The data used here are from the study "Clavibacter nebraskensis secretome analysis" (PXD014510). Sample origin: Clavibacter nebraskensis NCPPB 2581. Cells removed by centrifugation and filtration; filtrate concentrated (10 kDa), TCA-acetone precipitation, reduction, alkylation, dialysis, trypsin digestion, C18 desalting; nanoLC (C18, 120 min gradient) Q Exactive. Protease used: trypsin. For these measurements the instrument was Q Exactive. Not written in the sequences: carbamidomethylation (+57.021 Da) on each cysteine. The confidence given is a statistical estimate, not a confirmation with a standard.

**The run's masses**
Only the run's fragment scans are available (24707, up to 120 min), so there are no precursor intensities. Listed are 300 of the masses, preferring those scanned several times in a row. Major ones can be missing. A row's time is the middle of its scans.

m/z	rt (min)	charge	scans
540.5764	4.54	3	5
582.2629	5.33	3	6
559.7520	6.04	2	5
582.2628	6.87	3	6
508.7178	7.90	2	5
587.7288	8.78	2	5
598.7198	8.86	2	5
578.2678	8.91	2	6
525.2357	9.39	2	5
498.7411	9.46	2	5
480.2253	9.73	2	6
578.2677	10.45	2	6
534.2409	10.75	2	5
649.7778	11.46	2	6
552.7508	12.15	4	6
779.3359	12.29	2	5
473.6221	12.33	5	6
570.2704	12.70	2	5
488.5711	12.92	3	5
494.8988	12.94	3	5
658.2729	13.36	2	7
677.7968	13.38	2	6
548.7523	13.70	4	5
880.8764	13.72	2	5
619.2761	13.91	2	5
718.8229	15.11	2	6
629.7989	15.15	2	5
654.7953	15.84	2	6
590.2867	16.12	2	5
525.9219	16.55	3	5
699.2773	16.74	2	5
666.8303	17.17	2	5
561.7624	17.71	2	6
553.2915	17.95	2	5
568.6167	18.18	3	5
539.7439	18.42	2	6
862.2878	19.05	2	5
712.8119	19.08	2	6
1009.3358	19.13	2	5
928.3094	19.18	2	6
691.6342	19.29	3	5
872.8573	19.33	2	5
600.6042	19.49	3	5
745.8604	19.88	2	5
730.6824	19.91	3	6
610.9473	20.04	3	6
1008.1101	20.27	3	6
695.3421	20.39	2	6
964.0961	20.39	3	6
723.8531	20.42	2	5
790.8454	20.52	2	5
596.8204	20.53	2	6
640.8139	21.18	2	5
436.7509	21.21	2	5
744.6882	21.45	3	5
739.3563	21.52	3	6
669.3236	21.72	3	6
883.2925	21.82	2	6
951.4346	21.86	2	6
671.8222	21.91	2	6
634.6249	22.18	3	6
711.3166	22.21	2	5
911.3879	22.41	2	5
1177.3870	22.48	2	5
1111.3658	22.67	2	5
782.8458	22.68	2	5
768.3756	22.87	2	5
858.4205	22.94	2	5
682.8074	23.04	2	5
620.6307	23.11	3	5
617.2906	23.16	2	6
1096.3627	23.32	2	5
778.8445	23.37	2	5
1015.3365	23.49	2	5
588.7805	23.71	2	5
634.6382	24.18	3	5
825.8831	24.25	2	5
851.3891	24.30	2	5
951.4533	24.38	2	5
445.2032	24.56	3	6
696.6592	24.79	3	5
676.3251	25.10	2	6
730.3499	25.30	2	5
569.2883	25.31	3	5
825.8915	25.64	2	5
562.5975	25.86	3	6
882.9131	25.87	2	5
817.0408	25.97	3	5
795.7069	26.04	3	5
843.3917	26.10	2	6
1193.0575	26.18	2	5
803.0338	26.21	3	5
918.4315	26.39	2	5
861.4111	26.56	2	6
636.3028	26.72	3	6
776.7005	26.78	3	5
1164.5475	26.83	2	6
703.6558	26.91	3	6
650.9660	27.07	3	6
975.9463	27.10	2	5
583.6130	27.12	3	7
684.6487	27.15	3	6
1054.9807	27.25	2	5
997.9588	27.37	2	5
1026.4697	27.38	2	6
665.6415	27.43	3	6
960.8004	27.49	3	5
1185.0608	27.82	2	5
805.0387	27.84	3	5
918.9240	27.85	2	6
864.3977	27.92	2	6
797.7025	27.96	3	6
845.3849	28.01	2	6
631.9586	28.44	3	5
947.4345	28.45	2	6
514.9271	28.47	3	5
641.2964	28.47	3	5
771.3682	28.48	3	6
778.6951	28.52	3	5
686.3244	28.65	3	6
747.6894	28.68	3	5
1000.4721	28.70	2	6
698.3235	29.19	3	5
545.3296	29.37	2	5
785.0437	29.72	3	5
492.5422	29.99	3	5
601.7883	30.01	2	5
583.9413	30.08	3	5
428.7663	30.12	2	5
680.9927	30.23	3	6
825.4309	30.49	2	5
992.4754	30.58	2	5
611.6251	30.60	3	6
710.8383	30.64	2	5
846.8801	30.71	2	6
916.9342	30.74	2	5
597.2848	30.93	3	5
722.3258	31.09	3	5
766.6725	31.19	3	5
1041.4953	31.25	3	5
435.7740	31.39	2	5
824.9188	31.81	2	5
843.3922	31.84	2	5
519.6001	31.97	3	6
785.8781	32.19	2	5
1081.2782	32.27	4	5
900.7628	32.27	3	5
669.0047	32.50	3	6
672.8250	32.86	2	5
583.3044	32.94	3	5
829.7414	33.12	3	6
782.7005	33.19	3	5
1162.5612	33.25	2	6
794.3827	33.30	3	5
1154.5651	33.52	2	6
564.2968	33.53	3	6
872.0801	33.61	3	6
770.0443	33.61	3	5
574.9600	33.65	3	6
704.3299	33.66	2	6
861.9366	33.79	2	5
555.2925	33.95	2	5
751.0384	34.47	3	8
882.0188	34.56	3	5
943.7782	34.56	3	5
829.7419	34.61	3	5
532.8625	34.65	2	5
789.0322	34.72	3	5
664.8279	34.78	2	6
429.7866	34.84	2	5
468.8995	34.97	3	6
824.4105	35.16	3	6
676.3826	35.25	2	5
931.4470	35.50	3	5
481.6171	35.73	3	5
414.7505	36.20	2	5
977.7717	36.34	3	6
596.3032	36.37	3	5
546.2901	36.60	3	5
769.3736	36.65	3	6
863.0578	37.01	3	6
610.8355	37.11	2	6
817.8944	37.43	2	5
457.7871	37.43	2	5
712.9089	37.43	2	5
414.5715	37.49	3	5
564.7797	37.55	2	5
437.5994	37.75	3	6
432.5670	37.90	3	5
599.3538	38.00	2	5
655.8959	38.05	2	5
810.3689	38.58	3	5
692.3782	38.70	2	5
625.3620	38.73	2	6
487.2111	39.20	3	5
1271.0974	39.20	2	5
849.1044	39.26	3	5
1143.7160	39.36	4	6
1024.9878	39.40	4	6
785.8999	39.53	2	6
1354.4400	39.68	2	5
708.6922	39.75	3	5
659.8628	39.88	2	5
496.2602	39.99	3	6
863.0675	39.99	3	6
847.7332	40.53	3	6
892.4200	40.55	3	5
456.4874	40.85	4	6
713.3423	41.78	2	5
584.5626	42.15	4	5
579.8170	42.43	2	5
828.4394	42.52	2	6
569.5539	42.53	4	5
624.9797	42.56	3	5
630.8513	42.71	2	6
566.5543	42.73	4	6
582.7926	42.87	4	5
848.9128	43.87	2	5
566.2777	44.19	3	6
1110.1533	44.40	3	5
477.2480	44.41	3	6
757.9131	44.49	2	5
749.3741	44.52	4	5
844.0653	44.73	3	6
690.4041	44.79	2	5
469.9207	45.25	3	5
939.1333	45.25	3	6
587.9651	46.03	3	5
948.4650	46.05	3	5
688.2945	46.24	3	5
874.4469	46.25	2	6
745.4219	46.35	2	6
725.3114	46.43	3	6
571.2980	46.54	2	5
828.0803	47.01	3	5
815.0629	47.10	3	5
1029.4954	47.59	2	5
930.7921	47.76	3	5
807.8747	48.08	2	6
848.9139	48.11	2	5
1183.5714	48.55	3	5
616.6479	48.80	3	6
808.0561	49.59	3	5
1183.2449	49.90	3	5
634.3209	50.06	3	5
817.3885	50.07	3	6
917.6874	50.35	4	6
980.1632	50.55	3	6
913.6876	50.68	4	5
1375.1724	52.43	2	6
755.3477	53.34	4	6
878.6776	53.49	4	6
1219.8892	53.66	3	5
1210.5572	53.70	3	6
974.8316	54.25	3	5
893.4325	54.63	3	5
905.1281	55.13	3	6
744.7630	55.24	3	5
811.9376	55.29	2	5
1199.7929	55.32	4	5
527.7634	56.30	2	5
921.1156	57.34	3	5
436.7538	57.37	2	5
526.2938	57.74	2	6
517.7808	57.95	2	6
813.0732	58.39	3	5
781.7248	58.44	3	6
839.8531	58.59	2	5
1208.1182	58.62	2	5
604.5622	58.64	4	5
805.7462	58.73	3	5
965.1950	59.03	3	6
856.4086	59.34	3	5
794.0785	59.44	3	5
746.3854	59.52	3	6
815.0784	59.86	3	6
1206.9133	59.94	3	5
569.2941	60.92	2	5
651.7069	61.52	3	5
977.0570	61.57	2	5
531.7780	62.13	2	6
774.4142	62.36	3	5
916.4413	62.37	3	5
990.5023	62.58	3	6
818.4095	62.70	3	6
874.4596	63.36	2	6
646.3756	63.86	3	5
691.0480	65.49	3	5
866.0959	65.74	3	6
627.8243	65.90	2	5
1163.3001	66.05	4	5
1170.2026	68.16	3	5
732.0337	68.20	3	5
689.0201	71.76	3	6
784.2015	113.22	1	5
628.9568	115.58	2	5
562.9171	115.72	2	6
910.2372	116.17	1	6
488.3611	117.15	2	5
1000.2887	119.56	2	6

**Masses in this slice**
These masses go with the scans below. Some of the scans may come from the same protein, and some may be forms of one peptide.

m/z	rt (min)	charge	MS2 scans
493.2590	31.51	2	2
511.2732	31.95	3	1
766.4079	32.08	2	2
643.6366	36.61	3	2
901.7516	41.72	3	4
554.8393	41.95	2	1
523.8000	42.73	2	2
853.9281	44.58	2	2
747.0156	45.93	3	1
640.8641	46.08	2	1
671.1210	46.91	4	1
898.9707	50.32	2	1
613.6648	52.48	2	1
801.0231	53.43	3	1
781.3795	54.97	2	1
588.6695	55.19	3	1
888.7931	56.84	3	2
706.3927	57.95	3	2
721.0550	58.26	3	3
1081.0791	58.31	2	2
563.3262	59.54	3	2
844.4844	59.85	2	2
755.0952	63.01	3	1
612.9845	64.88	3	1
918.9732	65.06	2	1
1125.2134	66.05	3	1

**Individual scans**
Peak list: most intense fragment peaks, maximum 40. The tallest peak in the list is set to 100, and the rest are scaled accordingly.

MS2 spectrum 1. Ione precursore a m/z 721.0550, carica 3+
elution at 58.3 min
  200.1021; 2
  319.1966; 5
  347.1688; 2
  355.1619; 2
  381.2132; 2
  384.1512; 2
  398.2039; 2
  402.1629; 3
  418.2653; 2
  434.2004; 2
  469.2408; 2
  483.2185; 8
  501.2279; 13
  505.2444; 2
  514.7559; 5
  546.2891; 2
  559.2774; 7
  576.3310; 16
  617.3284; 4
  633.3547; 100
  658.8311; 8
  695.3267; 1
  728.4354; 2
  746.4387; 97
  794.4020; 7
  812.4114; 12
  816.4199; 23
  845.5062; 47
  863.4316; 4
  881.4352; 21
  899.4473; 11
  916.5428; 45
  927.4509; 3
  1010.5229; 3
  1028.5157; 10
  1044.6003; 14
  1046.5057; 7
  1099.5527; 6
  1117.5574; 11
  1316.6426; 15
Plausible peptides:
1. VDGTQPTISFAQAVLGGTVTAK (confidence 99%)
Fragment matches:
  200.1021; 2 <int AQ>
  319.1966; 5 <y3>
  347.1688; 2 <int FAQ>
  355.1619; 2 <b4-H2O>
  381.2132; 2 <unknown>
  384.1512; 2 <unknown>
  398.2039; 2 <unknown>
  402.1629; 3 <int DGTQ>
  418.2653; 2 <y4>
  434.2004; 2 <int SFAQ>
  469.2408; 2 <unknown>
  483.2185; 8 <b5-H2O>
  501.2279; 13 <b5>
  505.2444; 2 <unknown>
  514.7559; 5 <unknown>
  546.2891; 2 <int PTISF>
  559.2774; 7 <unknown>
  576.3310; 16 <y6>
  617.3284; 4 <int PTISFA>
  633.3547; 100 <y7>
  658.8311; 8 <unknown>
  695.3267; 1 <unknown>
  728.4354; 2 <unknown>
  746.4387; 97 <y8>
  794.4020; 7 <b8-H2O>
  812.4114; 12 <b8>
  816.4199; 23 <unknown>
  845.5062; 47 <y9>
  863.4316; 4 <unknown>
  881.4352; 21 <b9-H2O>
  899.4473; 11 <b9>
  916.5428; 45 <y10>
  927.4509; 3 <unknown>
  1010.5229; 3 <unknown>
  1028.5157; 10 <unknown>
  1044.6003; 14 <y11>
  1046.5057; 7 <b10>
  1099.5527; 6 <unknown>
  1117.5574; 11 <b11>
  1316.6426; 15 <b13>

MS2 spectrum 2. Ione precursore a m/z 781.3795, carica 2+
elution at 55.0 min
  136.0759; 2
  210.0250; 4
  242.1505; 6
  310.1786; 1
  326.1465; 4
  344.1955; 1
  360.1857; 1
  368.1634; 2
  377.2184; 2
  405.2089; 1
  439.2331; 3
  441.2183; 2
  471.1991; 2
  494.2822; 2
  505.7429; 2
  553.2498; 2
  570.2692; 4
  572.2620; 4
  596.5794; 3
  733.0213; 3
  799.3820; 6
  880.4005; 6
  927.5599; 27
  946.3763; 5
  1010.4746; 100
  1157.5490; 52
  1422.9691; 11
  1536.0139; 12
Plausible peptides:
1. GALYFPNNIMMYK (confidence 99%)
Fragment matches:
  136.0759; 2 <imm(Y)>
  210.0250; 4 <unknown>
  242.1505; 6 <b3>
  310.1786; 1 <y2>
  326.1465; 4 <int PNN>
  344.1955; 1 <unknown>
  360.1857; 1 <unknown>
  368.1634; 2 <unknown>
  377.2184; 2 <a4>
  405.2089; 1 <b4>
  439.2331; 3 <int PNNI>
  441.2183; 2 <y3>
  471.1991; 2 <unknown>
  494.2822; 2 <unknown>
  505.7429; 2 <y8 2+>
  553.2498; 2 <unknown>
  570.2692; 4 <int PNNIM>
  572.2620; 4 <y4>
  596.5794; 3 <unknown>
  733.0213; 3 <unknown>
  799.3820; 6 <y6>
  880.4005; 6 <unknown>
  927.5599; 27 <unknown>
  946.3763; 5 <unknown>
  1010.4746; 100 <y8>
  1157.5490; 52 <y9>
  1422.9691; 11 <unknown>
  1536.0139; 12 <unknown>

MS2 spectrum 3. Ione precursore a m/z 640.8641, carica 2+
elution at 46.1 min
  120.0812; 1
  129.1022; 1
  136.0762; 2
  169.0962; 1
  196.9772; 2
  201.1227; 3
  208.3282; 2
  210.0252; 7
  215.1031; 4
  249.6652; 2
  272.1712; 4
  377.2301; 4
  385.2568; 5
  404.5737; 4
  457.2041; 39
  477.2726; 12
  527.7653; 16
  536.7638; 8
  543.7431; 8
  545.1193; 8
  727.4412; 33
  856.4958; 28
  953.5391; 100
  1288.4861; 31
Plausible peptides:
1. VDLPEGATLIPR (confidence 99%)
Fragment matches:
  120.0812; 1 <unknown>
  129.1022; 1 <unknown>
  136.0762; 2 <unknown>
  169.0962; 1 <unknown>
  196.9772; 2 <unknown>
  201.1227; 3 <unknown>
  208.3282; 2 <unknown>
  210.0252; 7 <unknown>
  215.1031; 4 <b2>
  249.6652; 2 <unknown>
  272.1712; 4 <y2>
  377.2301; 4 <unknown>
  385.2568; 5 <y3>
  404.5737; 4 <unknown>
  457.2041; 39 <unknown>
  477.2726; 12 <y9 2+>
  527.7653; 16 <unknown>
  536.7638; 8 <unknown>
  543.7431; 8 <unknown>
  545.1193; 8 <unknown>
  727.4412; 33 <y7>
  856.4958; 28 <y8>
  953.5391; 100 <y9>
  1288.4861; 31 <unknown>

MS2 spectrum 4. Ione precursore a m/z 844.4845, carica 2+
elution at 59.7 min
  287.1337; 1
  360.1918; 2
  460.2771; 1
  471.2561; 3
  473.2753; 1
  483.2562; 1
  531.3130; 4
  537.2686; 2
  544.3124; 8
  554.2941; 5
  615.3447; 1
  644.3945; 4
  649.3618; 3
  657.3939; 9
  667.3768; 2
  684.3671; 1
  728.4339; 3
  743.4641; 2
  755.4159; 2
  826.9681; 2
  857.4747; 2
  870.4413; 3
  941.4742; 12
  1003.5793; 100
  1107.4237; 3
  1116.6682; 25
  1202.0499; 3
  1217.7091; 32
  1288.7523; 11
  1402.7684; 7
Plausible peptides:
1. ALTNATLPYVIALAEK (confidence 99%)
Fragment matches:
  287.1337; 1 <int TNA>
  360.1918; 2 <int PYV>
  460.2771; 1 <y4>
  471.2561; 3 <b5>
  473.2753; 1 <int LPYV>
  483.2562; 1 <unknown>
  531.3130; 4 <y5>
  537.2686; 2 <unknown>
  544.3124; 8 <int PYVIA>
  554.2941; 5 <b6-H2O>
  615.3447; 1 <unknown>
  644.3945; 4 <y6>
  649.3618; 3 <unknown>
  657.3939; 9 <int PYVIAL>
  667.3768; 2 <b7-H2O>
  684.3671; 1 <unknown>
  728.4339; 3 <unknown>
  743.4641; 2 <y7>
  755.4159; 2 <unknown>
  826.9681; 2 <unknown>
  857.4747; 2 <unknown>
  870.4413; 3 <unknown>
  941.4742; 12 <unknown>
  1003.5793; 100 <y9>
  1107.4237; 3 <unknown>
  1116.6682; 25 <y10>
  1202.0499; 3 <unknown>
  1217.7091; 32 <y11>
  1288.7523; 11 <y12>
  1402.7684; 7 <unknown>

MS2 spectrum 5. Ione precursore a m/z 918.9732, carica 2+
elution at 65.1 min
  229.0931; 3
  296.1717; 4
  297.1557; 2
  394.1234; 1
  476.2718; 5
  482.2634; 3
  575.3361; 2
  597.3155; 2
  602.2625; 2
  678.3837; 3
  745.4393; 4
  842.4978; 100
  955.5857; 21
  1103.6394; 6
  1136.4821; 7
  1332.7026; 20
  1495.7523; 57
Plausible peptides:
1. GNGIYDDFLPGLVDTLK (confidence 99%)
Fragment matches:
  229.0931; 3 <b3>
  296.1717; 4 <unknown>
  297.1557; 2 <unknown>
  394.1234; 1 <int YDD>
  476.2718; 5 <y4>
  482.2634; 3 <int PGLVD>
  575.3361; 2 <y5>
  597.3155; 2 <unknown>
  602.2625; 2 <b6-H2O>
  678.3837; 3 <unknown>
  745.4393; 4 <y7>
  842.4978; 100 <y8>
  955.5857; 21 <y9>
  1103.6394; 6 <unknown>
  1136.4821; 7 <unknown>
  1332.7026; 20 <y12>
  1495.7523; 57 <y13>

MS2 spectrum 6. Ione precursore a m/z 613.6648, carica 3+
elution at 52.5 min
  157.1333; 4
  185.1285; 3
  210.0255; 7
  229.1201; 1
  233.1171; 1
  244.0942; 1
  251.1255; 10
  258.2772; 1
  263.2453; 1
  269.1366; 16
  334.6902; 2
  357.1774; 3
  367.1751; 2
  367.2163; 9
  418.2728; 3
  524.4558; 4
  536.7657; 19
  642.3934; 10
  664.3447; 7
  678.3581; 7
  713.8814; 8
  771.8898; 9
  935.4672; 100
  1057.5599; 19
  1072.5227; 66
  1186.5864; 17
Plausible peptides:
1. ALLDAGLLHGDVMTVTGR (confidence 90%)
Fragment matches:
  157.1333; 4 <a2>
  185.1285; 3 <b2>
  210.0255; 7 <unknown>
  229.1201; 1 <int LD>
  233.1171; 1 <unknown>
  244.0942; 1 <int DAG>
  251.1255; 10 <unknown>
  258.2772; 1 <unknown>
  263.2453; 1 <unknown>
  269.1366; 16 <unknown>
  334.6902; 2 <unknown>
  357.1774; 3 <int LDAG>
  367.1751; 2 <unknown>
  367.2163; 9 <unknown>
  418.2728; 3 <unknown>
  524.4558; 4 <unknown>
  536.7657; 19 <y10 2+>
  642.3934; 10 <unknown>
  664.3447; 7 <y6>
  678.3581; 7 <y13 2+>
  713.8814; 8 <y14 2+>
  771.8898; 9 <unknown>
  935.4672; 100 <y9>
  1057.5599; 19 <unknown>
  1072.5227; 66 <y10>
  1186.5864; 17 <unknown>

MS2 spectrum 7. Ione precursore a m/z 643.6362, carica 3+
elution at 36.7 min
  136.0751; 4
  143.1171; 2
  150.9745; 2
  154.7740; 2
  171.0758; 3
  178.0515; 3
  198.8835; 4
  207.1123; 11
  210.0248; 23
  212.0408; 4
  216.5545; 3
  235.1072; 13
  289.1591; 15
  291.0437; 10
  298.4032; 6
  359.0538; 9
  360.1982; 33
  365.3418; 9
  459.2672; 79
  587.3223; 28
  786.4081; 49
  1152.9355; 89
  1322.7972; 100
Plausible peptides:
1. AYLTGYGDAACQAQVAGGR (confidence 90%)
Fragment matches:
  136.0751; 4 <imm(Y)>
  143.1171; 2 <unknown>
  150.9745; 2 <unknown>
  154.7740; 2 <unknown>
  171.0758; 3 <unknown>
  178.0515; 3 <unknown>
  198.8835; 4 <unknown>
  207.1123; 11 <a2>
  210.0248; 23 <unknown>
  212.0408; 4 <unknown>
  216.5545; 3 <unknown>
  235.1072; 13 <b2>
  289.1591; 15 <y3>
  291.0437; 10 <unknown>
  298.4032; 6 <unknown>
  359.0538; 9 <unknown>
  360.1982; 33 <y4>
  365.3418; 9 <unknown>
  459.2672; 79 <y5>
  587.3223; 28 <y6>
  786.4081; 49 <y8>
  1152.9355; 89 <unknown>
  1322.7972; 100 <unknown>

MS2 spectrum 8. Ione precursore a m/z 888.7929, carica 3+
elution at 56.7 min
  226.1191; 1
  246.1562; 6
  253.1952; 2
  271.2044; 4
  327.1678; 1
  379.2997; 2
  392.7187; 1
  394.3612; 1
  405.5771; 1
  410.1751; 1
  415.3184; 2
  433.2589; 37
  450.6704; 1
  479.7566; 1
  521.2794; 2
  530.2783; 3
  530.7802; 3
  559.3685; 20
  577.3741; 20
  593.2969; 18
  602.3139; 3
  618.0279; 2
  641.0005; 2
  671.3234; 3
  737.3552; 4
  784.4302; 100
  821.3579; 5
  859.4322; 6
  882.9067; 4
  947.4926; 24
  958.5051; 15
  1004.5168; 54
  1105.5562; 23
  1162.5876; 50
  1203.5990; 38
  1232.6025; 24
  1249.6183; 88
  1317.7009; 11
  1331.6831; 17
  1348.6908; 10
Plausible peptides:
1. APGVNSFSVVTSGLVSGTGYPGAVVDAR (confidence 90%)
Fragment matches:
  226.1191; 1 <b3>
  246.1562; 6 <y2>
  253.1952; 2 <unknown>
  271.2044; 4 <unknown>
  327.1678; 1 <unknown>
  379.2997; 2 <unknown>
  392.7187; 1 <y8 2+>
  394.3612; 1 <unknown>
  405.5771; 1 <unknown>
  410.1751; 1 <unknown>
  415.3184; 2 <unknown>
  433.2589; 37 <unknown>
  450.6704; 1 <unknown>
  479.7566; 1 <unknown>
  521.2794; 2 <unknown>
  530.2783; 3 <unknown>
  530.7802; 3 <unknown>
  559.3685; 20 <unknown>
  577.3741; 20 <unknown>
  593.2969; 18 <unknown>
  602.3139; 3 <unknown>
  618.0279; 2 <unknown>
  641.0005; 2 <unknown>
  671.3234; 3 <unknown>
  737.3552; 4 <unknown>
  784.4302; 100 <y8>
  821.3579; 5 <unknown>
  859.4322; 6 <b9>
  882.9067; 4 <unknown>
  947.4926; 24 <y9>
  958.5051; 15 <b10>
  1004.5168; 54 <y10>
  1105.5562; 23 <y11>
  1162.5876; 50 <y12>
  1203.5990; 38 <b13>
  1232.6025; 24 <y13-NH3>
  1249.6183; 88 <y13>
  1317.7009; 11 <unknown>
  1331.6831; 17 <unknown>
  1348.6908; 10 <y14>

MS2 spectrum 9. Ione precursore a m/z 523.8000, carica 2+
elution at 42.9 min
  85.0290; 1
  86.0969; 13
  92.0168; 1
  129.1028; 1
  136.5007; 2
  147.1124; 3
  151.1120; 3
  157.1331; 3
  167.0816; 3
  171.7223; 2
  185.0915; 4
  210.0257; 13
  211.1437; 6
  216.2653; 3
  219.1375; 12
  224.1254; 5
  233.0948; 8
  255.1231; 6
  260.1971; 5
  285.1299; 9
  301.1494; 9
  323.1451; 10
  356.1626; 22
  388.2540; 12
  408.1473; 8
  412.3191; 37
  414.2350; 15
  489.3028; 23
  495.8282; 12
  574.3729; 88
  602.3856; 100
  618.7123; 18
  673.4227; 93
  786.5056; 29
Plausible peptides:
1. EMLAITGAIK (confidence 99%)
Fragment matches:
  85.0290; 1 <unknown>
  86.0969; 13 <imm(L/I)>
  92.0168; 1 <unknown>
  129.1028; 1 <y1-H2O>
  136.5007; 2 <unknown>
  147.1124; 3 <y1>
  151.1120; 3 <unknown>
  157.1331; 3 <unknown>
  167.0816; 3 <unknown>
  171.7223; 2 <unknown>
  185.0915; 4 <unknown>
  210.0257; 13 <unknown>
  211.1437; 6 <unknown>
  216.2653; 3 <unknown>
  219.1375; 12 <unknown>
  224.1254; 5 <unknown>
  233.0948; 8 <a2>
  255.1231; 6 <unknown>
  260.1971; 5 <y2>
  285.1299; 9 <unknown>
  301.1494; 9 <unknown>
  323.1451; 10 <unknown>
  356.1626; 22 <b3-H2O>
  388.2540; 12 <y4>
  408.1473; 8 <unknown>
  412.3191; 37 <unknown>
  414.2350; 15 <unknown>
  489.3028; 23 <y5>
  495.8282; 12 <unknown>
  574.3729; 88 <unknown>
  602.3856; 100 <y6>
  618.7123; 18 <unknown>
  673.4227; 93 <y7>
  786.5056; 29 <y8>

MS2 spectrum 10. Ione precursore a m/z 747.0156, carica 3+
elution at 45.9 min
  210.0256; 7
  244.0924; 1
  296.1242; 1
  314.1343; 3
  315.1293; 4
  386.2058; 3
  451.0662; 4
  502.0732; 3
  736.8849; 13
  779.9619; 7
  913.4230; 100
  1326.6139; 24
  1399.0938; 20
Plausible peptides:
1. AGADVPTDWDSYEAACAALKK (confidence 60%)
Fragment matches:
  210.0256; 7 <unknown>
  244.0924; 1 <int GAD>
  296.1242; 1 <int PTD-H2O>
  314.1343; 3 <int PTD>
  315.1293; 4 <b4>
  386.2058; 3 <unknown>
  451.0662; 4 <unknown>
  502.0732; 3 <unknown>
  736.8849; 13 <unknown>
  779.9619; 7 <unknown>
  913.4230; 100 <b9>
  1326.6139; 24 <y12>
  1399.0938; 20 <unknown>

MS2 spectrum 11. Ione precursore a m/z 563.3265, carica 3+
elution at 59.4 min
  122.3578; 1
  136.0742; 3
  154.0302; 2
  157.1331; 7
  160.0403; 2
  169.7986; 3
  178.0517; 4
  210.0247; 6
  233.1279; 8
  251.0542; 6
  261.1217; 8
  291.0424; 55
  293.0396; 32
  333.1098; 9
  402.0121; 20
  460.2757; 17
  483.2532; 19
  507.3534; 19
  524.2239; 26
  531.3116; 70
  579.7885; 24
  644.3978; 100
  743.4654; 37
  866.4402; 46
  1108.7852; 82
Same neutral mass as scan 4, in a different charge state and at about the same time. Shared peaks include that scan's y4, y5, y6 and y7.
Plausible peptides:
1. ALTNATLPYVIALAEK (confidence 90%)
Fragment matches:
  122.3578; 1 <unknown>
  136.0742; 3 <imm(Y)>
  154.0302; 2 <unknown>
  157.1331; 7 <a2>
  160.0403; 2 <unknown>
  169.7986; 3 <unknown>
  178.0517; 4 <unknown>
  210.0247; 6 <unknown>
  233.1279; 8 <unknown>
  251.0542; 6 <unknown>
  261.1217; 8 <unknown>
  291.0424; 55 <unknown>
  293.0396; 32 <unknown>
  333.1098; 9 <unknown>
  402.0121; 20 <unknown>
  460.2757; 17 <y4>
  483.2532; 19 <unknown>
  507.3534; 19 <unknown>
  524.2239; 26 <unknown>
  531.3116; 70 <y5>
  579.7885; 24 <unknown>
  644.3978; 100 <y6>
  743.4654; 37 <y7>
  866.4402; 46 <unknown>
  1108.7852; 82 <unknown>

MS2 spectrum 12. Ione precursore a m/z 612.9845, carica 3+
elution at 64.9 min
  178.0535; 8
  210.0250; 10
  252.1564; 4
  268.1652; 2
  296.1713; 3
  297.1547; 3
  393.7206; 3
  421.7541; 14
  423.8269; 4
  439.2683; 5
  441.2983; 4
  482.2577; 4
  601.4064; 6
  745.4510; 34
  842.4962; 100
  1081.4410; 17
Plausible peptides:
1. GNGIYDDFLPGLVDTLK (confidence 60%)
Fragment matches:
  178.0535; 8 <unknown>
  210.0250; 10 <unknown>
  252.1564; 4 <unknown>
  268.1652; 2 <int LPG>
  296.1713; 3 <unknown>
  297.1547; 3 <unknown>
  393.7206; 3 <unknown>
  421.7541; 14 <y8 2+>
  423.8269; 4 <unknown>
  439.2683; 5 <unknown>
  441.2983; 4 <unknown>
  482.2577; 4 <int PGLVD>
  601.4064; 6 <unknown>
  745.4510; 34 <y7>
  842.4962; 100 <y8>
  1081.4410; 17 <unknown>

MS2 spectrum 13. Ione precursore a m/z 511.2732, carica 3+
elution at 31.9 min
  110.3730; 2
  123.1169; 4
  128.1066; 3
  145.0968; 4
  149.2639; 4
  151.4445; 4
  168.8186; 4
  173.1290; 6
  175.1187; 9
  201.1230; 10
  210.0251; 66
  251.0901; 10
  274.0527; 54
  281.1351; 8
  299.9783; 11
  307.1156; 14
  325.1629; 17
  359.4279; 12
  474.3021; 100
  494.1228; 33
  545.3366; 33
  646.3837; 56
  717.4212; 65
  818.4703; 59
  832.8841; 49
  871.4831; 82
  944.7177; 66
Plausible peptides:
1. VTAGGQEATATASVLR (confidence 90%)
Fragment matches:
  110.3730; 2 <unknown>
  123.1169; 4 <unknown>
  128.1066; 3 <unknown>
  145.0968; 4 <unknown>
  149.2639; 4 <unknown>
  151.4445; 4 <unknown>
  168.8186; 4 <unknown>
  173.1290; 6 <a2>
  175.1187; 9 <y1>
  201.1230; 10 <b2>
  210.0251; 66 <unknown>
  251.0901; 10 <unknown>
  274.0527; 54 <unknown>
  281.1351; 8 <unknown>
  299.9783; 11 <unknown>
  307.1156; 14 <unknown>
  325.1629; 17 <unknown>
  359.4279; 12 <unknown>
  474.3021; 100 <y4>
  494.1228; 33 <unknown>
  545.3366; 33 <y5>
  646.3837; 56 <y6>
  717.4212; 65 <y7>
  818.4703; 59 <y8>
  832.8841; 49 <unknown>
  871.4831; 82 <unknown>
  944.7177; 66 <unknown>

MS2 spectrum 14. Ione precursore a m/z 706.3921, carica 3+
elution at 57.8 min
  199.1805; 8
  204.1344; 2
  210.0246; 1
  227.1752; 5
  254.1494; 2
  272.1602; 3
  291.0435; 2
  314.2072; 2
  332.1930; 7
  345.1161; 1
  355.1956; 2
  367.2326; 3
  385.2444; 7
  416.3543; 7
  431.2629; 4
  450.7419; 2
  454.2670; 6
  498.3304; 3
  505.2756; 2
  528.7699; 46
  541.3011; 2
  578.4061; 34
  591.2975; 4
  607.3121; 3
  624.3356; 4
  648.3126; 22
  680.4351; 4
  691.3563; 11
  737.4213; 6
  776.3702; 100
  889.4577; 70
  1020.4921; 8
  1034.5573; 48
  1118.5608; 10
Plausible peptides:
1. IISAITVSTLGTALAGGCVGAGK (confidence 99%)
Fragment matches:
  199.1805; 8 <a2>
  204.1344; 2 <y2>
  210.0246; 1 <unknown>
  227.1752; 5 <b2>
  254.1494; 2 <int ISA-H2O>
  272.1602; 3 <int ISA>
  291.0435; 2 <unknown>
  314.2072; 2 <b3>
  332.1930; 7 <y4>
  345.1161; 1 <unknown>
  355.1956; 2 <unknown>
  367.2326; 3 <b4-H2O>
  385.2444; 7 <b4>
  416.3543; 7 <unknown>
  431.2629; 4 <y5>
  450.7419; 2 <unknown>
  454.2670; 6 <unknown>
  498.3304; 3 <b5>
  505.2756; 2 <unknown>
  528.7699; 46 <unknown>
  541.3011; 2 <unknown>
  578.4061; 34 <unknown>
  591.2975; 4 <y6>
  607.3121; 3 <unknown>
  624.3356; 4 <unknown>
  648.3126; 22 <y7>
  680.4351; 4 <b7-H2O>
  691.3563; 11 <unknown>
  737.4213; 6 <unknown>
  776.3702; 100 <y9>
  889.4577; 70 <y10>
  1020.4921; 8 <unknown>
  1034.5573; 48 <unknown>
  1118.5608; 10 <y13>

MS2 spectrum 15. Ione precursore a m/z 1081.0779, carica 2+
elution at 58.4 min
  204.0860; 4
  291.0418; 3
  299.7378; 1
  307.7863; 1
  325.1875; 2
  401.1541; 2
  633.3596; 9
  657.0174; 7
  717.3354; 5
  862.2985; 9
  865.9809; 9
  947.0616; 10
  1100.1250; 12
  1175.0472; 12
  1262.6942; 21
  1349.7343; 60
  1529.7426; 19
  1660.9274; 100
Plausible peptides:
1. VDGTQPTISFAQAVLGGTVTAK (confidence 60%)
Fragment matches:
  204.0860; 4 <unknown>
  291.0418; 3 <unknown>
  299.7378; 1 <unknown>
  307.7863; 1 <unknown>
  325.1875; 2 <unknown>
  401.1541; 2 <unknown>
  633.3596; 9 <y7>
  657.0174; 7 <unknown>
  717.3354; 5 <unknown>
  862.2985; 9 <unknown>
  865.9809; 9 <unknown>
  947.0616; 10 <unknown>
  1100.1250; 12 <unknown>
  1175.0472; 12 <unknown>
  1262.6942; 21 <y13>
  1349.7343; 60 <y14>
  1529.7426; 19 <unknown>
  1660.9274; 100 <y17>

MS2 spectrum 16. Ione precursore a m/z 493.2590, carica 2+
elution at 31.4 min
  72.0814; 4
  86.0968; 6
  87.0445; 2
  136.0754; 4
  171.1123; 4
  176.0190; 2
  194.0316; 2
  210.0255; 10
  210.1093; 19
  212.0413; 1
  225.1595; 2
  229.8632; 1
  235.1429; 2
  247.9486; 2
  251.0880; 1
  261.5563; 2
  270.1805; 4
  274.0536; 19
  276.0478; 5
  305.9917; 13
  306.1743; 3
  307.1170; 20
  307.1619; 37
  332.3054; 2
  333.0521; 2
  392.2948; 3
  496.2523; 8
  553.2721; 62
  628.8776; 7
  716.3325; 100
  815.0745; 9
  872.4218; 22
Plausible peptides:
1. IGVYGYGTR (confidence 99%)
Fragment matches:
  72.0814; 4 <imm(V)>
  86.0968; 6 <imm(L/I)>
  87.0445; 2 <unknown>
  136.0754; 4 <imm(Y)>
  171.1123; 4 <b2>
  176.0190; 2 <unknown>
  194.0316; 2 <unknown>
  210.0255; 10 <unknown>
  210.1093; 19 <unknown>
  212.0413; 1 <unknown>
  225.1595; 2 <unknown>
  229.8632; 1 <unknown>
  235.1429; 2 <unknown>
  247.9486; 2 <unknown>
  251.0880; 1 <unknown>
  261.5563; 2 <unknown>
  270.1805; 4 <b3>
  274.0536; 19 <unknown>
  276.0478; 5 <unknown>
  305.9917; 13 <unknown>
  306.1743; 3 <unknown>
  307.1170; 20 <unknown>
  307.1619; 37 <unknown>
  332.3054; 2 <unknown>
  333.0521; 2 <unknown>
  392.2948; 3 <unknown>
  496.2523; 8 <y4>
  553.2721; 62 <y5>
  628.8776; 7 <unknown>
  716.3325; 100 <y6>
  815.0745; 9 <unknown>
  872.4218; 22 <y8>

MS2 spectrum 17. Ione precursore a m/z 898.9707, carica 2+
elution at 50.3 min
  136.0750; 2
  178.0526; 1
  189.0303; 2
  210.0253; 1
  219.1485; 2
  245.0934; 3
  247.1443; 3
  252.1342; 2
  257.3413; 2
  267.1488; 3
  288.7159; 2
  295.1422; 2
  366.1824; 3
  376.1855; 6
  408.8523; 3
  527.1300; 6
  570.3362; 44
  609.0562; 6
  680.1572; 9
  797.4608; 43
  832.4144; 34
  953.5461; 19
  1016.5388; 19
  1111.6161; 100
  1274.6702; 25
Plausible peptides:
1. FVEFYGTGVGAVPLANR (confidence 90%)
Fragment matches:
  136.0750; 2 <imm(Y)>
  178.0526; 1 <unknown>
  189.0303; 2 <unknown>
  210.0253; 1 <unknown>
  219.1485; 2 <a2>
  245.0934; 3 <unknown>
  247.1443; 3 <b2>
  252.1342; 2 <unknown>
  257.3413; 2 <unknown>
  267.1488; 3 <unknown>
  288.7159; 2 <unknown>
  295.1422; 2 <unknown>
  366.1824; 3 <unknown>
  376.1855; 6 <b3>
  408.8523; 3 <unknown>
  527.1300; 6 <unknown>
  570.3362; 44 <y5>
  609.0562; 6 <unknown>
  680.1572; 9 <unknown>
  797.4608; 43 <y8>
  832.4144; 34 <unknown>
  953.5461; 19 <y10>
  1016.5388; 19 <unknown>
  1111.6161; 100 <y12>
  1274.6702; 25 <y13>

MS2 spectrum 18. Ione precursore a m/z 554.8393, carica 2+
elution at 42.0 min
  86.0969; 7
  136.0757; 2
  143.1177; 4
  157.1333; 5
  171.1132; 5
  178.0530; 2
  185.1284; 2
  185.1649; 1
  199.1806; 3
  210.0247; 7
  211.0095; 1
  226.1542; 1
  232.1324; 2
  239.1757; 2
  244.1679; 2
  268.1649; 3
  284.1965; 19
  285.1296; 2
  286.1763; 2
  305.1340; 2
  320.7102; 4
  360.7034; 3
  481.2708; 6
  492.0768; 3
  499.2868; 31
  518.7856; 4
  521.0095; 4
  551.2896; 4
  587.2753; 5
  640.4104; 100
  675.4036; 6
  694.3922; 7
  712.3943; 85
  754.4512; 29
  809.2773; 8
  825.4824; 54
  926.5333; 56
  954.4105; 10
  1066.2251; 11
Plausible peptides:
1. GILLGGVPGTPK (confidence 90%)
Fragment matches:
  86.0969; 7 <imm(L/I)>
  136.0757; 2 <unknown>
  143.1177; 4 <a2>
  157.1333; 5 <unknown>
  171.1132; 5 <b2>
  178.0530; 2 <unknown>
  185.1284; 2 <unknown>
  185.1649; 1 <unknown>
  199.1806; 3 <unknown>
  210.0247; 7 <unknown>
  211.0095; 1 <unknown>
  226.1542; 1 <y2-H2O>
  232.1324; 2 <unknown>
  239.1757; 2 <unknown>
  244.1679; 2 <y2>
  268.1649; 3 <unknown>
  284.1965; 19 <b3>
  285.1296; 2 <unknown>
  286.1763; 2 <unknown>
  305.1340; 2 <unknown>
  320.7102; 4 <unknown>
  360.7034; 3 <unknown>
  481.2708; 6 <y5-H2O>
  492.0768; 3 <unknown>
  499.2868; 31 <y5>
  518.7856; 4 <unknown>
  521.0095; 4 <unknown>
  551.2896; 4 <unknown>
  587.2753; 5 <unknown>
  640.4104; 100 <unknown>
  675.4036; 6 <unknown>
  694.3922; 7 <y8-H2O>
  712.3943; 85 <y8>
  754.4512; 29 <unknown>
  809.2773; 8 <unknown>
  825.4824; 54 <y9>
  926.5333; 56 <unknown>
  954.4105; 10 <unknown>
  1066.2251; 11 <unknown>

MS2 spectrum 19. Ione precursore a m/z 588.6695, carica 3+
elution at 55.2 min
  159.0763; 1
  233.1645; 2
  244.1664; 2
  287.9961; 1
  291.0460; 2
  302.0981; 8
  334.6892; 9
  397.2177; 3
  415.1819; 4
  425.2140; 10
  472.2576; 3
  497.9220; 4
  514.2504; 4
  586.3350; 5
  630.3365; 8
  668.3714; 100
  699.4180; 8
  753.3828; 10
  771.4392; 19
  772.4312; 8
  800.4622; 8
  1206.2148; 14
Plausible peptides:
1. DADLVIGSVLIPGAQAPK (confidence 90%)
Fragment matches:
  159.0763; 1 <a2>
  233.1645; 2 <unknown>
  244.1664; 2 <y2>
  287.9961; 1 <unknown>
  291.0460; 2 <unknown>
  302.0981; 8 <b3>
  334.6892; 9 <y7 2+>
  397.2177; 3 <unknown>
  415.1819; 4 <b4>
  425.2140; 10 <int PGAQA>
  472.2576; 3 <unknown>
  497.9220; 4 <unknown>
  514.2504; 4 <b5>
  586.3350; 5 <unknown>
  630.3365; 8 <unknown>
  668.3714; 100 <y7>
  699.4180; 8 <unknown>
  753.3828; 10 <b8-H2O>
  771.4392; 19 <unknown>
  772.4312; 8 <unknown>
  800.4622; 8 <unknown>
  1206.2148; 14 <unknown>

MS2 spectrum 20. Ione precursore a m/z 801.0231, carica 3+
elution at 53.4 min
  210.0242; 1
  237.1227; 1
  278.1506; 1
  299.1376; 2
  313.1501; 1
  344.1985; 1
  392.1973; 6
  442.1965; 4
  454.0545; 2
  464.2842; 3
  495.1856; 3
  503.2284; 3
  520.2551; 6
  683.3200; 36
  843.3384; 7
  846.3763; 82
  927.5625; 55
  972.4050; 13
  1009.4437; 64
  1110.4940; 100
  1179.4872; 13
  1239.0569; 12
Plausible peptides:
1. STPSQENSEAFLTYYYQNMK (confidence 90%)
Fragment matches:
  210.0242; 1 <unknown>
  237.1227; 1 <unknown>
  278.1506; 1 <y2>
  299.1376; 2 <unknown>
  313.1501; 1 <int PSQ>
  344.1985; 1 <unknown>
  392.1973; 6 <y3>
  442.1965; 4 <int PSQE>
  454.0545; 2 <unknown>
  464.2842; 3 <unknown>
  495.1856; 3 <unknown>
  503.2284; 3 <y4-NH3>
  520.2551; 6 <y4>
  683.3200; 36 <y5>
  843.3384; 7 <unknown>
  846.3763; 82 <y6>
  927.5625; 55 <unknown>
  972.4050; 13 <unknown>
  1009.4437; 64 <y7>
  1110.4940; 100 <y8>
  1179.4872; 13 <unknown>
  1239.0569; 12 <unknown>

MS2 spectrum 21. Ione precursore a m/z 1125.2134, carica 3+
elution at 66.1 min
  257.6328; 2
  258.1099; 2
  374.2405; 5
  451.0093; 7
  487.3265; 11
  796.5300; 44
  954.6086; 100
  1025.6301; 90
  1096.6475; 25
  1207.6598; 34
Plausible peptides:
1. DFTQEGGPQSFIYDASENYQAAGTPLVILGGK (confidence 60%)
Fragment matches:
  257.6328; 2 <unknown>
  258.1099; 2 <int QE>
  374.2405; 5 <y4>
  451.0093; 7 <unknown>
  487.3265; 11 <y5>
  796.5300; 44 <y8>
  954.6086; 100 <y10>
  1025.6301; 90 <y11>
  1096.6475; 25 <unknown>
  1207.6598; 34 <unknown>

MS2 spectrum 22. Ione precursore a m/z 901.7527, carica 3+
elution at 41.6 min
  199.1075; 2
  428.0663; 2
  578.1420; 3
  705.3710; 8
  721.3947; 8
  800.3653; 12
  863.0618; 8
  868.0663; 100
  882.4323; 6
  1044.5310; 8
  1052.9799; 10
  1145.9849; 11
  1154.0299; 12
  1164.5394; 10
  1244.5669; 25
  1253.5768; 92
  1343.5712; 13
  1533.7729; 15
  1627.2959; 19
Plausible peptides: none found

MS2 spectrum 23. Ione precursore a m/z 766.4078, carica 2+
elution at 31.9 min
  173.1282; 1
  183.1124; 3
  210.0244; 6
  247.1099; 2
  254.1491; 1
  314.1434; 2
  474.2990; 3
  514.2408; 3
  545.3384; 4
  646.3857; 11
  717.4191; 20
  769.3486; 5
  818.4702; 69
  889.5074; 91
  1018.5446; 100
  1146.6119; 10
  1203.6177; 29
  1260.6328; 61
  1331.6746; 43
The same neutral mass as scan 13, at another charge and at about the same time. The peaks in common include that scan's y4, y5, y6, y7 and y8.
Plausible peptides:
1. VTAGGQEATATASVLR (confidence 99%)
Fragment matches:
  173.1282; 1 <a2>
  183.1124; 3 <b2-H2O>
  210.0244; 6 <unknown>
  247.1099; 2 <unknown>
  254.1491; 1 <b3-H2O>
  314.1434; 2 <int AGGQ>
  474.2990; 3 <y4>
  514.2408; 3 <unknown>
  545.3384; 4 <y5>
  646.3857; 11 <y6>
  717.4191; 20 <y7>
  769.3486; 5 <unknown>
  818.4702; 69 <y8>
  889.5074; 91 <y9>
  1018.5446; 100 <y10>
  1146.6119; 10 <y11>
  1203.6177; 29 <y12>
  1260.6328; 61 <y13>
  1331.6746; 43 <y14>

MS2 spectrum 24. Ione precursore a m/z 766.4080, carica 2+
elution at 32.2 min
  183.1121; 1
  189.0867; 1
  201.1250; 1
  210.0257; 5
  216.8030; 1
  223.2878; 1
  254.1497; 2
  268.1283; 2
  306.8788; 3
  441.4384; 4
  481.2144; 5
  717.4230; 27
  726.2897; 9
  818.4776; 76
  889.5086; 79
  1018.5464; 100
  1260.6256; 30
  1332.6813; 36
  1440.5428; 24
Same precursor as scan 23 and at about the same time. Shared peaks include scan 23's y7, y8, y9 and y10.
Plausible peptides:
1. VTAGGQEATATASVLR (confidence 90%)
Fragment matches:
  183.1121; 1 <b2-H2O>
  189.0867; 1 <unknown>
  201.1250; 1 <b2>
  210.0257; 5 <unknown>
  216.8030; 1 <unknown>
  223.2878; 1 <unknown>
  254.1497; 2 <b3-H2O>
  268.1283; 2 <unknown>
  306.8788; 3 <unknown>
  441.4384; 4 <unknown>
  481.2144; 5 <unknown>
  717.4230; 27 <y7>
  726.2897; 9 <unknown>
  818.4776; 76 <y8>
  889.5086; 79 <y9>
  1018.5464; 100 <y10>
  1260.6256; 30 <unknown>
  1332.6813; 36 <unknown>
  1440.5428; 24 <unknown>

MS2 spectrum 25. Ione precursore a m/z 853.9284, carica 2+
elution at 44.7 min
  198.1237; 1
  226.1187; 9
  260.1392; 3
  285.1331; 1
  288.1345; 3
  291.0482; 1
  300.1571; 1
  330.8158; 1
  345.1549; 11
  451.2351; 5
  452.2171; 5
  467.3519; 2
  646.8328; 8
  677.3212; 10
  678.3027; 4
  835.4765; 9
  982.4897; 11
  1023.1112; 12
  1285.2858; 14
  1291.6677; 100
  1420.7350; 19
Plausible peptides:
1. TWGAPGSNTVFQNVTK (confidence 90%)
Fragment matches:
  198.1237; 1 <unknown>
  226.1187; 9 <int GAP>
  260.1392; 3 <a2>
  285.1331; 1 <unknown>
  288.1345; 3 <b2>
  291.0482; 1 <unknown>
  300.1571; 1 <unknown>
  330.8158; 1 <unknown>
  345.1549; 11 <b3>
  451.2351; 5 <unknown>
  452.2171; 5 <unknown>
  467.3519; 2 <unknown>
  646.8328; 8 <unknown>
  677.3212; 10 <unknown>
  678.3027; 4 <unknown>
  835.4765; 9 <y7>
  982.4897; 11 <unknown>
  1023.1112; 12 <unknown>
  1285.2858; 14 <unknown>
  1291.6677; 100 <y12>
  1420.7350; 19 <unknown>

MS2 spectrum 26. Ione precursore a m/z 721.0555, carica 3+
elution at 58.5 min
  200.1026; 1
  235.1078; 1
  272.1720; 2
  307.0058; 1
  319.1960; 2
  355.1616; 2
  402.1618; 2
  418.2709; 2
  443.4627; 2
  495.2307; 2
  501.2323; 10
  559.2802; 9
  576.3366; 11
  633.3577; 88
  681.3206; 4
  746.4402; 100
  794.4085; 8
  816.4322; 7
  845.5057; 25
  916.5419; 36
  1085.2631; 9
The same precursor as scan 1 and at about the same time. Shared peaks include scan 1's b5, y3, y4, y6, y7, y8, y9 and y10.
Plausible peptides:
1. VDGTQPTISFAQAVLGGTVTAK (confidence 90%)
Fragment matches:
  200.1026; 1 <int AQ>
  235.1078; 1 <int SF>
  272.1720; 2 <unknown>
  307.0058; 1 <unknown>
  319.1960; 2 <y3>
  355.1616; 2 <b4-H2O>
  402.1618; 2 <int DGTQ>
  418.2709; 2 <y4>
  443.4627; 2 <unknown>
  495.2307; 2 <unknown>
  501.2323; 10 <b5>
  559.2802; 9 <unknown>
  576.3366; 11 <y6>
  633.3577; 88 <y7>
  681.3206; 4 <b7-H2O>
  746.4402; 100 <y8>
  794.4085; 8 <b8-H2O>
  816.4322; 7 <unknown>
  845.5057; 25 <y9>
  916.5419; 36 <y10>
  1085.2631; 9 <unknown>

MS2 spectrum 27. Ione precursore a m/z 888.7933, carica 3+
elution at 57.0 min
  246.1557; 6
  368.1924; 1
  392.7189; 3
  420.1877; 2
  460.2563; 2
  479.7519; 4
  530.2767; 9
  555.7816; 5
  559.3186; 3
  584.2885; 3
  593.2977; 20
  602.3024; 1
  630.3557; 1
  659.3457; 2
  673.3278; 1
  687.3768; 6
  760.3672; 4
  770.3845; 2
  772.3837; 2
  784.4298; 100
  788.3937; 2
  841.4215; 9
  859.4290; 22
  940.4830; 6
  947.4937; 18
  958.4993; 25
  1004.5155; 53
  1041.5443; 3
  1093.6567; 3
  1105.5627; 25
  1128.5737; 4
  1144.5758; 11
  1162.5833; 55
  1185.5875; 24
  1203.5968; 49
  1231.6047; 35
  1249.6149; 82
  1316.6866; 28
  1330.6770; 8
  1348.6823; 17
Same precursor as scan 8 and at about the same time. The peaks in common include that scan's y8, y8 2+, y9, y10, y11, y12, y13 and y14.
Plausible peptides:
1. APGVNSFSVVTSGLVSGTGYPGAVVDAR (confidence 98%)
Fragment matches:
  246.1557; 6 <y2>
  368.1924; 1 <int PGVN>
  392.7189; 3 <y8 2+>
  420.1877; 2 <unknown>
  460.2563; 2 <unknown>
  479.7519; 4 <unknown>
  530.2767; 9 <unknown>
  555.7816; 5 <unknown>
  559.3186; 3 <y5>
  584.2885; 3 <unknown>
  593.2977; 20 <unknown>
  602.3024; 1 <unknown>
  630.3557; 1 <y6>
  659.3457; 2 <unknown>
  673.3278; 1 <b7>
  687.3768; 6 <y7>
  760.3672; 4 <b8>
  770.3845; 2 <unknown>
  772.3837; 2 <unknown>
  784.4298; 100 <y8>
  788.3937; 2 <unknown>
  841.4215; 9 <b9-H2O>
  859.4290; 22 <b9>
  940.4830; 6 <b10-H2O>
  947.4937; 18 <y9>
  958.4993; 25 <b10>
  1004.5155; 53 <y10>
  1041.5443; 3 <b11-H2O>
  1093.6567; 3 <unknown>
  1105.5627; 25 <y11>
  1128.5737; 4 <b12-H2O>
  1144.5758; 11 <y12-H2O>
  1162.5833; 55 <y12>
  1185.5875; 24 <b13-H2O>
  1203.5968; 49 <b13>
  1231.6047; 35 <y13-H2O>
  1249.6149; 82 <y13>
  1316.6866; 28 <b14>
  1330.6770; 8 <y14-H2O>
  1348.6823; 17 <y14>

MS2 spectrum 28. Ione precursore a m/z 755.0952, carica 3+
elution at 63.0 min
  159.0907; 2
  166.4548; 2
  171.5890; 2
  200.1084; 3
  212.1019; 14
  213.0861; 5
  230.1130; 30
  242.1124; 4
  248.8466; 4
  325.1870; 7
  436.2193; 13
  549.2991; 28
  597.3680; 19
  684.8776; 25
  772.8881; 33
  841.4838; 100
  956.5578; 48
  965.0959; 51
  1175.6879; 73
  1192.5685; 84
Plausible peptides: unknown

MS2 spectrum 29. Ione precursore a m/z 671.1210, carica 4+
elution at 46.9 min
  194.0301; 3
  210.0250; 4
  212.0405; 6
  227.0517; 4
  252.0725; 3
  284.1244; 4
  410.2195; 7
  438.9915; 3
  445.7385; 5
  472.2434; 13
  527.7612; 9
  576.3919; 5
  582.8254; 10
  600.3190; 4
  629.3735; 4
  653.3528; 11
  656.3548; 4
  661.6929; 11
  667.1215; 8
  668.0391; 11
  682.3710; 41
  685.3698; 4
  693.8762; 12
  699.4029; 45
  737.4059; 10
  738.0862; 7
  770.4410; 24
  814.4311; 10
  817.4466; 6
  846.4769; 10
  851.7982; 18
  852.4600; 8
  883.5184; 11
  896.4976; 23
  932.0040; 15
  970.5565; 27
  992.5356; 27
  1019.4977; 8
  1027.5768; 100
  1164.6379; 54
Plausible peptides:
1. KLDDPIHATGGISVLHGSLAPEGAVVK (confidence 90%)
Fragment matches:
  194.0301; 3 <unknown>
  210.0250; 4 <unknown>
  212.0405; 6 <unknown>
  227.0517; 4 <unknown>
  252.0725; 3 <unknown>
  284.1244; 4 <int PEG>
  410.2195; 7 <b7 2+>
  438.9915; 3 <unknown>
  445.7385; 5 <b8 2+>
  472.2434; 13 <b4>
  527.7612; 9 <unknown>
  576.3919; 5 <unknown>
  582.8254; 10 <y12 2+>
  600.3190; 4 <b18 3+>
  629.3735; 4 <unknown>
  653.3528; 11 <b13 2+>
  656.3548; 4 <unknown>
  661.6929; 11 <b20 3+>
  667.1215; 8 <unknown>
  668.0391; 11 <unknown>
  682.3710; 41 <b6>
  685.3698; 4 <unknown>
  693.8762; 12 <b14-H2O 2+>
  699.4029; 45 <y7>
  737.4059; 10 <y23 3+>
  738.0862; 7 <unknown>
  770.4410; 24 <y8>
  814.4311; 10 <unknown>
  817.4466; 6 <unknown>
  846.4769; 10 <unknown>
  851.7982; 18 <y26 3+>
  852.4600; 8 <unknown>
  883.5184; 11 <y9>
  896.4976; 23 <y19 2+>
  932.0040; 15 <y20 2+>
  970.5565; 27 <y10>
  992.5356; 27 <unknown>
  1019.4977; 8 <unknown>
  1027.5768; 100 <y11>
  1164.6379; 54 <y12>

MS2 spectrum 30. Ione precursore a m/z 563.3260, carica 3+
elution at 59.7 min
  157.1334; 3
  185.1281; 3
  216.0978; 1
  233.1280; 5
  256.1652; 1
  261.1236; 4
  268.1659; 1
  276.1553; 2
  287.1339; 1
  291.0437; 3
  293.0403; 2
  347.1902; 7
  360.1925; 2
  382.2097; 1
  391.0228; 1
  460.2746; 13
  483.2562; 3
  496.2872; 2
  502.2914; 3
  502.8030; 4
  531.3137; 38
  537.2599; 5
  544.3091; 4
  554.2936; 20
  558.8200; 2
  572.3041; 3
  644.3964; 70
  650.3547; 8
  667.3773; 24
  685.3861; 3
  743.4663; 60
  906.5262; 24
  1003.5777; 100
The same precursor as scan 11 and at about the same time. The peaks in common include scan 11's y4, y5, y6 and y7.
Plausible peptides:
1. ALTNATLPYVIALAEK (confidence 99%)
Fragment matches:
  157.1334; 3 <a2>
  185.1281; 3 <b2>
  216.0978; 1 <int TN>
  233.1280; 5 <int PY-CO>
  256.1652; 1 <int ALA>
  261.1236; 4 <int PY>
  268.1659; 1 <b3-H2O>
  276.1553; 2 <y2>
  287.1339; 1 <int TNA>
  291.0437; 3 <unknown>
  293.0403; 2 <unknown>
  347.1902; 7 <y3>
  360.1925; 2 <int PYV>
  382.2097; 1 <b4-H2O>
  391.0228; 1 <unknown>
  460.2746; 13 <y4>
  483.2562; 3 <unknown>
  496.2872; 2 <unknown>
  502.2914; 3 <y9 2+>
  502.8030; 4 <unknown>
  531.3137; 38 <y5>
  537.2599; 5 <unknown>
  544.3091; 4 <a6>
  554.2936; 20 <b6-H2O>
  558.8200; 2 <unknown>
  572.3041; 3 <b6>
  644.3964; 70 <y6>
  650.3547; 8 <unknown>
  667.3773; 24 <b7-H2O>
  685.3861; 3 <b7>
  743.4663; 60 <y7>
  906.5262; 24 <y8>
  1003.5777; 100 <y9>

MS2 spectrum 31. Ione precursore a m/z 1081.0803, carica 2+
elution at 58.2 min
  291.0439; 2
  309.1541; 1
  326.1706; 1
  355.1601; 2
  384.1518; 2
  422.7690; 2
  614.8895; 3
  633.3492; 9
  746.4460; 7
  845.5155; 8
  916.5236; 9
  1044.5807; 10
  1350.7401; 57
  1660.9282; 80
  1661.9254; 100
Same neutral mass as scan 26, at another charge and at about the same time. Shared peaks include that scan's y7, y8 and y9.
Plausible peptides:
1. VDGTQPTISFAQAVLGGTVTAK (confidence 60%)
Fragment matches:
  291.0439; 2 <unknown>
  309.1541; 1 <unknown>
  326.1706; 1 <unknown>
  355.1601; 2 <b4-H2O>
  384.1518; 2 <unknown>
  422.7690; 2 <unknown>
  614.8895; 3 <unknown>
  633.3492; 9 <y7>
  746.4460; 7 <y8>
  845.5155; 8 <y9>
  916.5236; 9 <unknown>
  1044.5807; 10 <unknown>
  1350.7401; 57 <unknown>
  1660.9282; 80 <y17>
  1661.9254; 100 <y17 M+1>

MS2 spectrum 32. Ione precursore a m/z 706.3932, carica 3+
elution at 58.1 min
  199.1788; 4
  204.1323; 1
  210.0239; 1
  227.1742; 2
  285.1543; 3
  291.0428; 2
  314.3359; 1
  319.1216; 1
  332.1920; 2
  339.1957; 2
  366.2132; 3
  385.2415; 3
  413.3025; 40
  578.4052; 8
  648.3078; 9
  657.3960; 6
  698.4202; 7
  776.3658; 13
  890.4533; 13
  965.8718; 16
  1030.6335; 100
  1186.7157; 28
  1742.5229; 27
The same precursor as scan 14 and at about the same time. The peaks in common include that scan's b2, b4, y2, y4, y7 and y9.
Plausible peptides:
1. IISAITVSTLGTALAGGCVGAGK (confidence 90%)
Fragment matches:
  199.1788; 4 <a2>
  204.1323; 1 <y2>
  210.0239; 1 <unknown>
  227.1742; 2 <b2>
  285.1543; 3 <unknown>
  291.0428; 2 <unknown>
  314.3359; 1 <unknown>
  319.1216; 1 <unknown>
  332.1920; 2 <y4>
  339.1957; 2 <unknown>
  366.2132; 3 <unknown>
  385.2415; 3 <b4>
  413.3025; 40 <unknown>
  578.4052; 8 <unknown>
  648.3078; 9 <y7>
  657.3960; 6 <unknown>
  698.4202; 7 <unknown>
  776.3658; 13 <y9>
  890.4533; 13 <unknown>
  965.8718; 16 <unknown>
  1030.6335; 100 <unknown>
  1186.7157; 28 <unknown>
  1742.5229; 27 <unknown>

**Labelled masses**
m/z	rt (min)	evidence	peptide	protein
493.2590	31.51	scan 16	IGVYGYGTR	Sugar ABC transporter, substrate binding protein (A0AAI8ZFS1)
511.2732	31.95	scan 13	VTAGGQEATATASVLR	Hypothetical membrane protein (A0AAI8ZJI4)
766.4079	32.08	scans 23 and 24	VTAGGQEATATASVLR	Hypothetical membrane protein (A0AAI8ZJI4)
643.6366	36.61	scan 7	AYLTGYGDAACQAQVAGGR	Hypothetical membrane protein (A0AAI8ZJI4)
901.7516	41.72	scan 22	unassigned	-
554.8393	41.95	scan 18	GILLGGVPGTPK	aldA
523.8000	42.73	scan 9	EMLAITGAIK	ilvD
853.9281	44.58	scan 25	TWGAPGSNTVFQNVTK	Sugar ABC transporter, substrate binding protein (A0AAI8ZFS1)
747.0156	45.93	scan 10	AGADVPTDWDSYEAACAALKK (uncertain)	Sugar ABC transporter, substrate binding protein (A0AAI8ZFS1), if the peptide is right
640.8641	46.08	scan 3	VDLPEGATLIPR	Uncharacterized protein (A0AAI8ZG65)
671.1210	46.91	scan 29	KLDDPIHATGGISVLHGSLAPEGAVVK	ilvD
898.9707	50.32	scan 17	FVEFYGTGVGAVPLANR	acnA
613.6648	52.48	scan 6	ALLDAGLLHGDVMTVTGR	ilvD
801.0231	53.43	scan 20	STPSQENSEAFLTYYYQNMK	Sugar ABC transporter, substrate binding protein (A0AAI8ZFS1)
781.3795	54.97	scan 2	GALYFPNNIMMYK	Sugar ABC transporter, substrate binding protein (A0AAI8ZFS1)
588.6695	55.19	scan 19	DADLVIGSVLIPGAQAPK	aldA
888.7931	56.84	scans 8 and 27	APGVNSFSVVTSGLVSGTGYPGAVVDAR	Hypothetical membrane protein (A0AAI8ZJI4)
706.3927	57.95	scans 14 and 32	IISAITVSTLGTALAGGCVGAGK	Uncharacterized protein (A0AAI8ZG65)
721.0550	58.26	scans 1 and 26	VDGTQPTISFAQAVLGGTVTAK	Sugar ABC transporter, substrate binding protein (A0AAI8ZFS1)
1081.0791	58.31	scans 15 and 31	VDGTQPTISFAQAVLGGTVTAK (uncertain)	Sugar ABC transporter, substrate binding protein (A0AAI8ZFS1), if the peptide is right
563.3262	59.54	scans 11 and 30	ALTNATLPYVIALAEK	aldA
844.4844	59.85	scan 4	ALTNATLPYVIALAEK	aldA
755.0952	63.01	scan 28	unassigned	-
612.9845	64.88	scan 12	GNGIYDDFLPGLVDTLK (uncertain)	Sugar ABC transporter, substrate binding protein (A0AAI8ZFS1), if the peptide is right
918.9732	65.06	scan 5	GNGIYDDFLPGLVDTLK	Sugar ABC transporter, substrate binding protein (A0AAI8ZFS1)
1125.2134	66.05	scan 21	DFTQEGGPQSFIYDASENYQAAGTPLVILGGK (uncertain)	acnA, if the peptide is right

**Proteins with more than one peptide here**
- Scans 1, 2, 5, 16, 20, 25 and 26: 6 peptides of Sugar ABC transporter, substrate binding protein (CMN_00118, A0AAI8ZFS1). These scans cover residues 135-151, 199-207, 316-348 and 389-426 of its 440 residues. Scans 10, 12, 15 and 31 may belong here too.
- Scans 3, 14 and 32: 2 peptides of Uncharacterized protein (CMN_00358, A0AAI8ZG65). These scans cover residues 127-138 and 225-247 of its 309 residues.
- Scans 4, 11, 18, 19 and 30: 3 peptides of Alanine dehydrogenase (aldA, A0AAI8ZKS0). These scans cover residues 157-168, 231-248 and 312-327 of its 371 residues.
- Scans 6, 9 and 29: 3 peptides of Dihydroxy-acid dehydratase (ilvD, A0AAI9EK20). These scans cover residues 338-355, 376-402 and 454-463 of its 564 residues.
- Scans 7, 8, 13, 23, 24 and 27: 3 peptides of Hypothetical membrane protein (CMN_02225, A0AAI8ZJI4). These scans cover residues 131-174 and 267-285 of its 769 residues.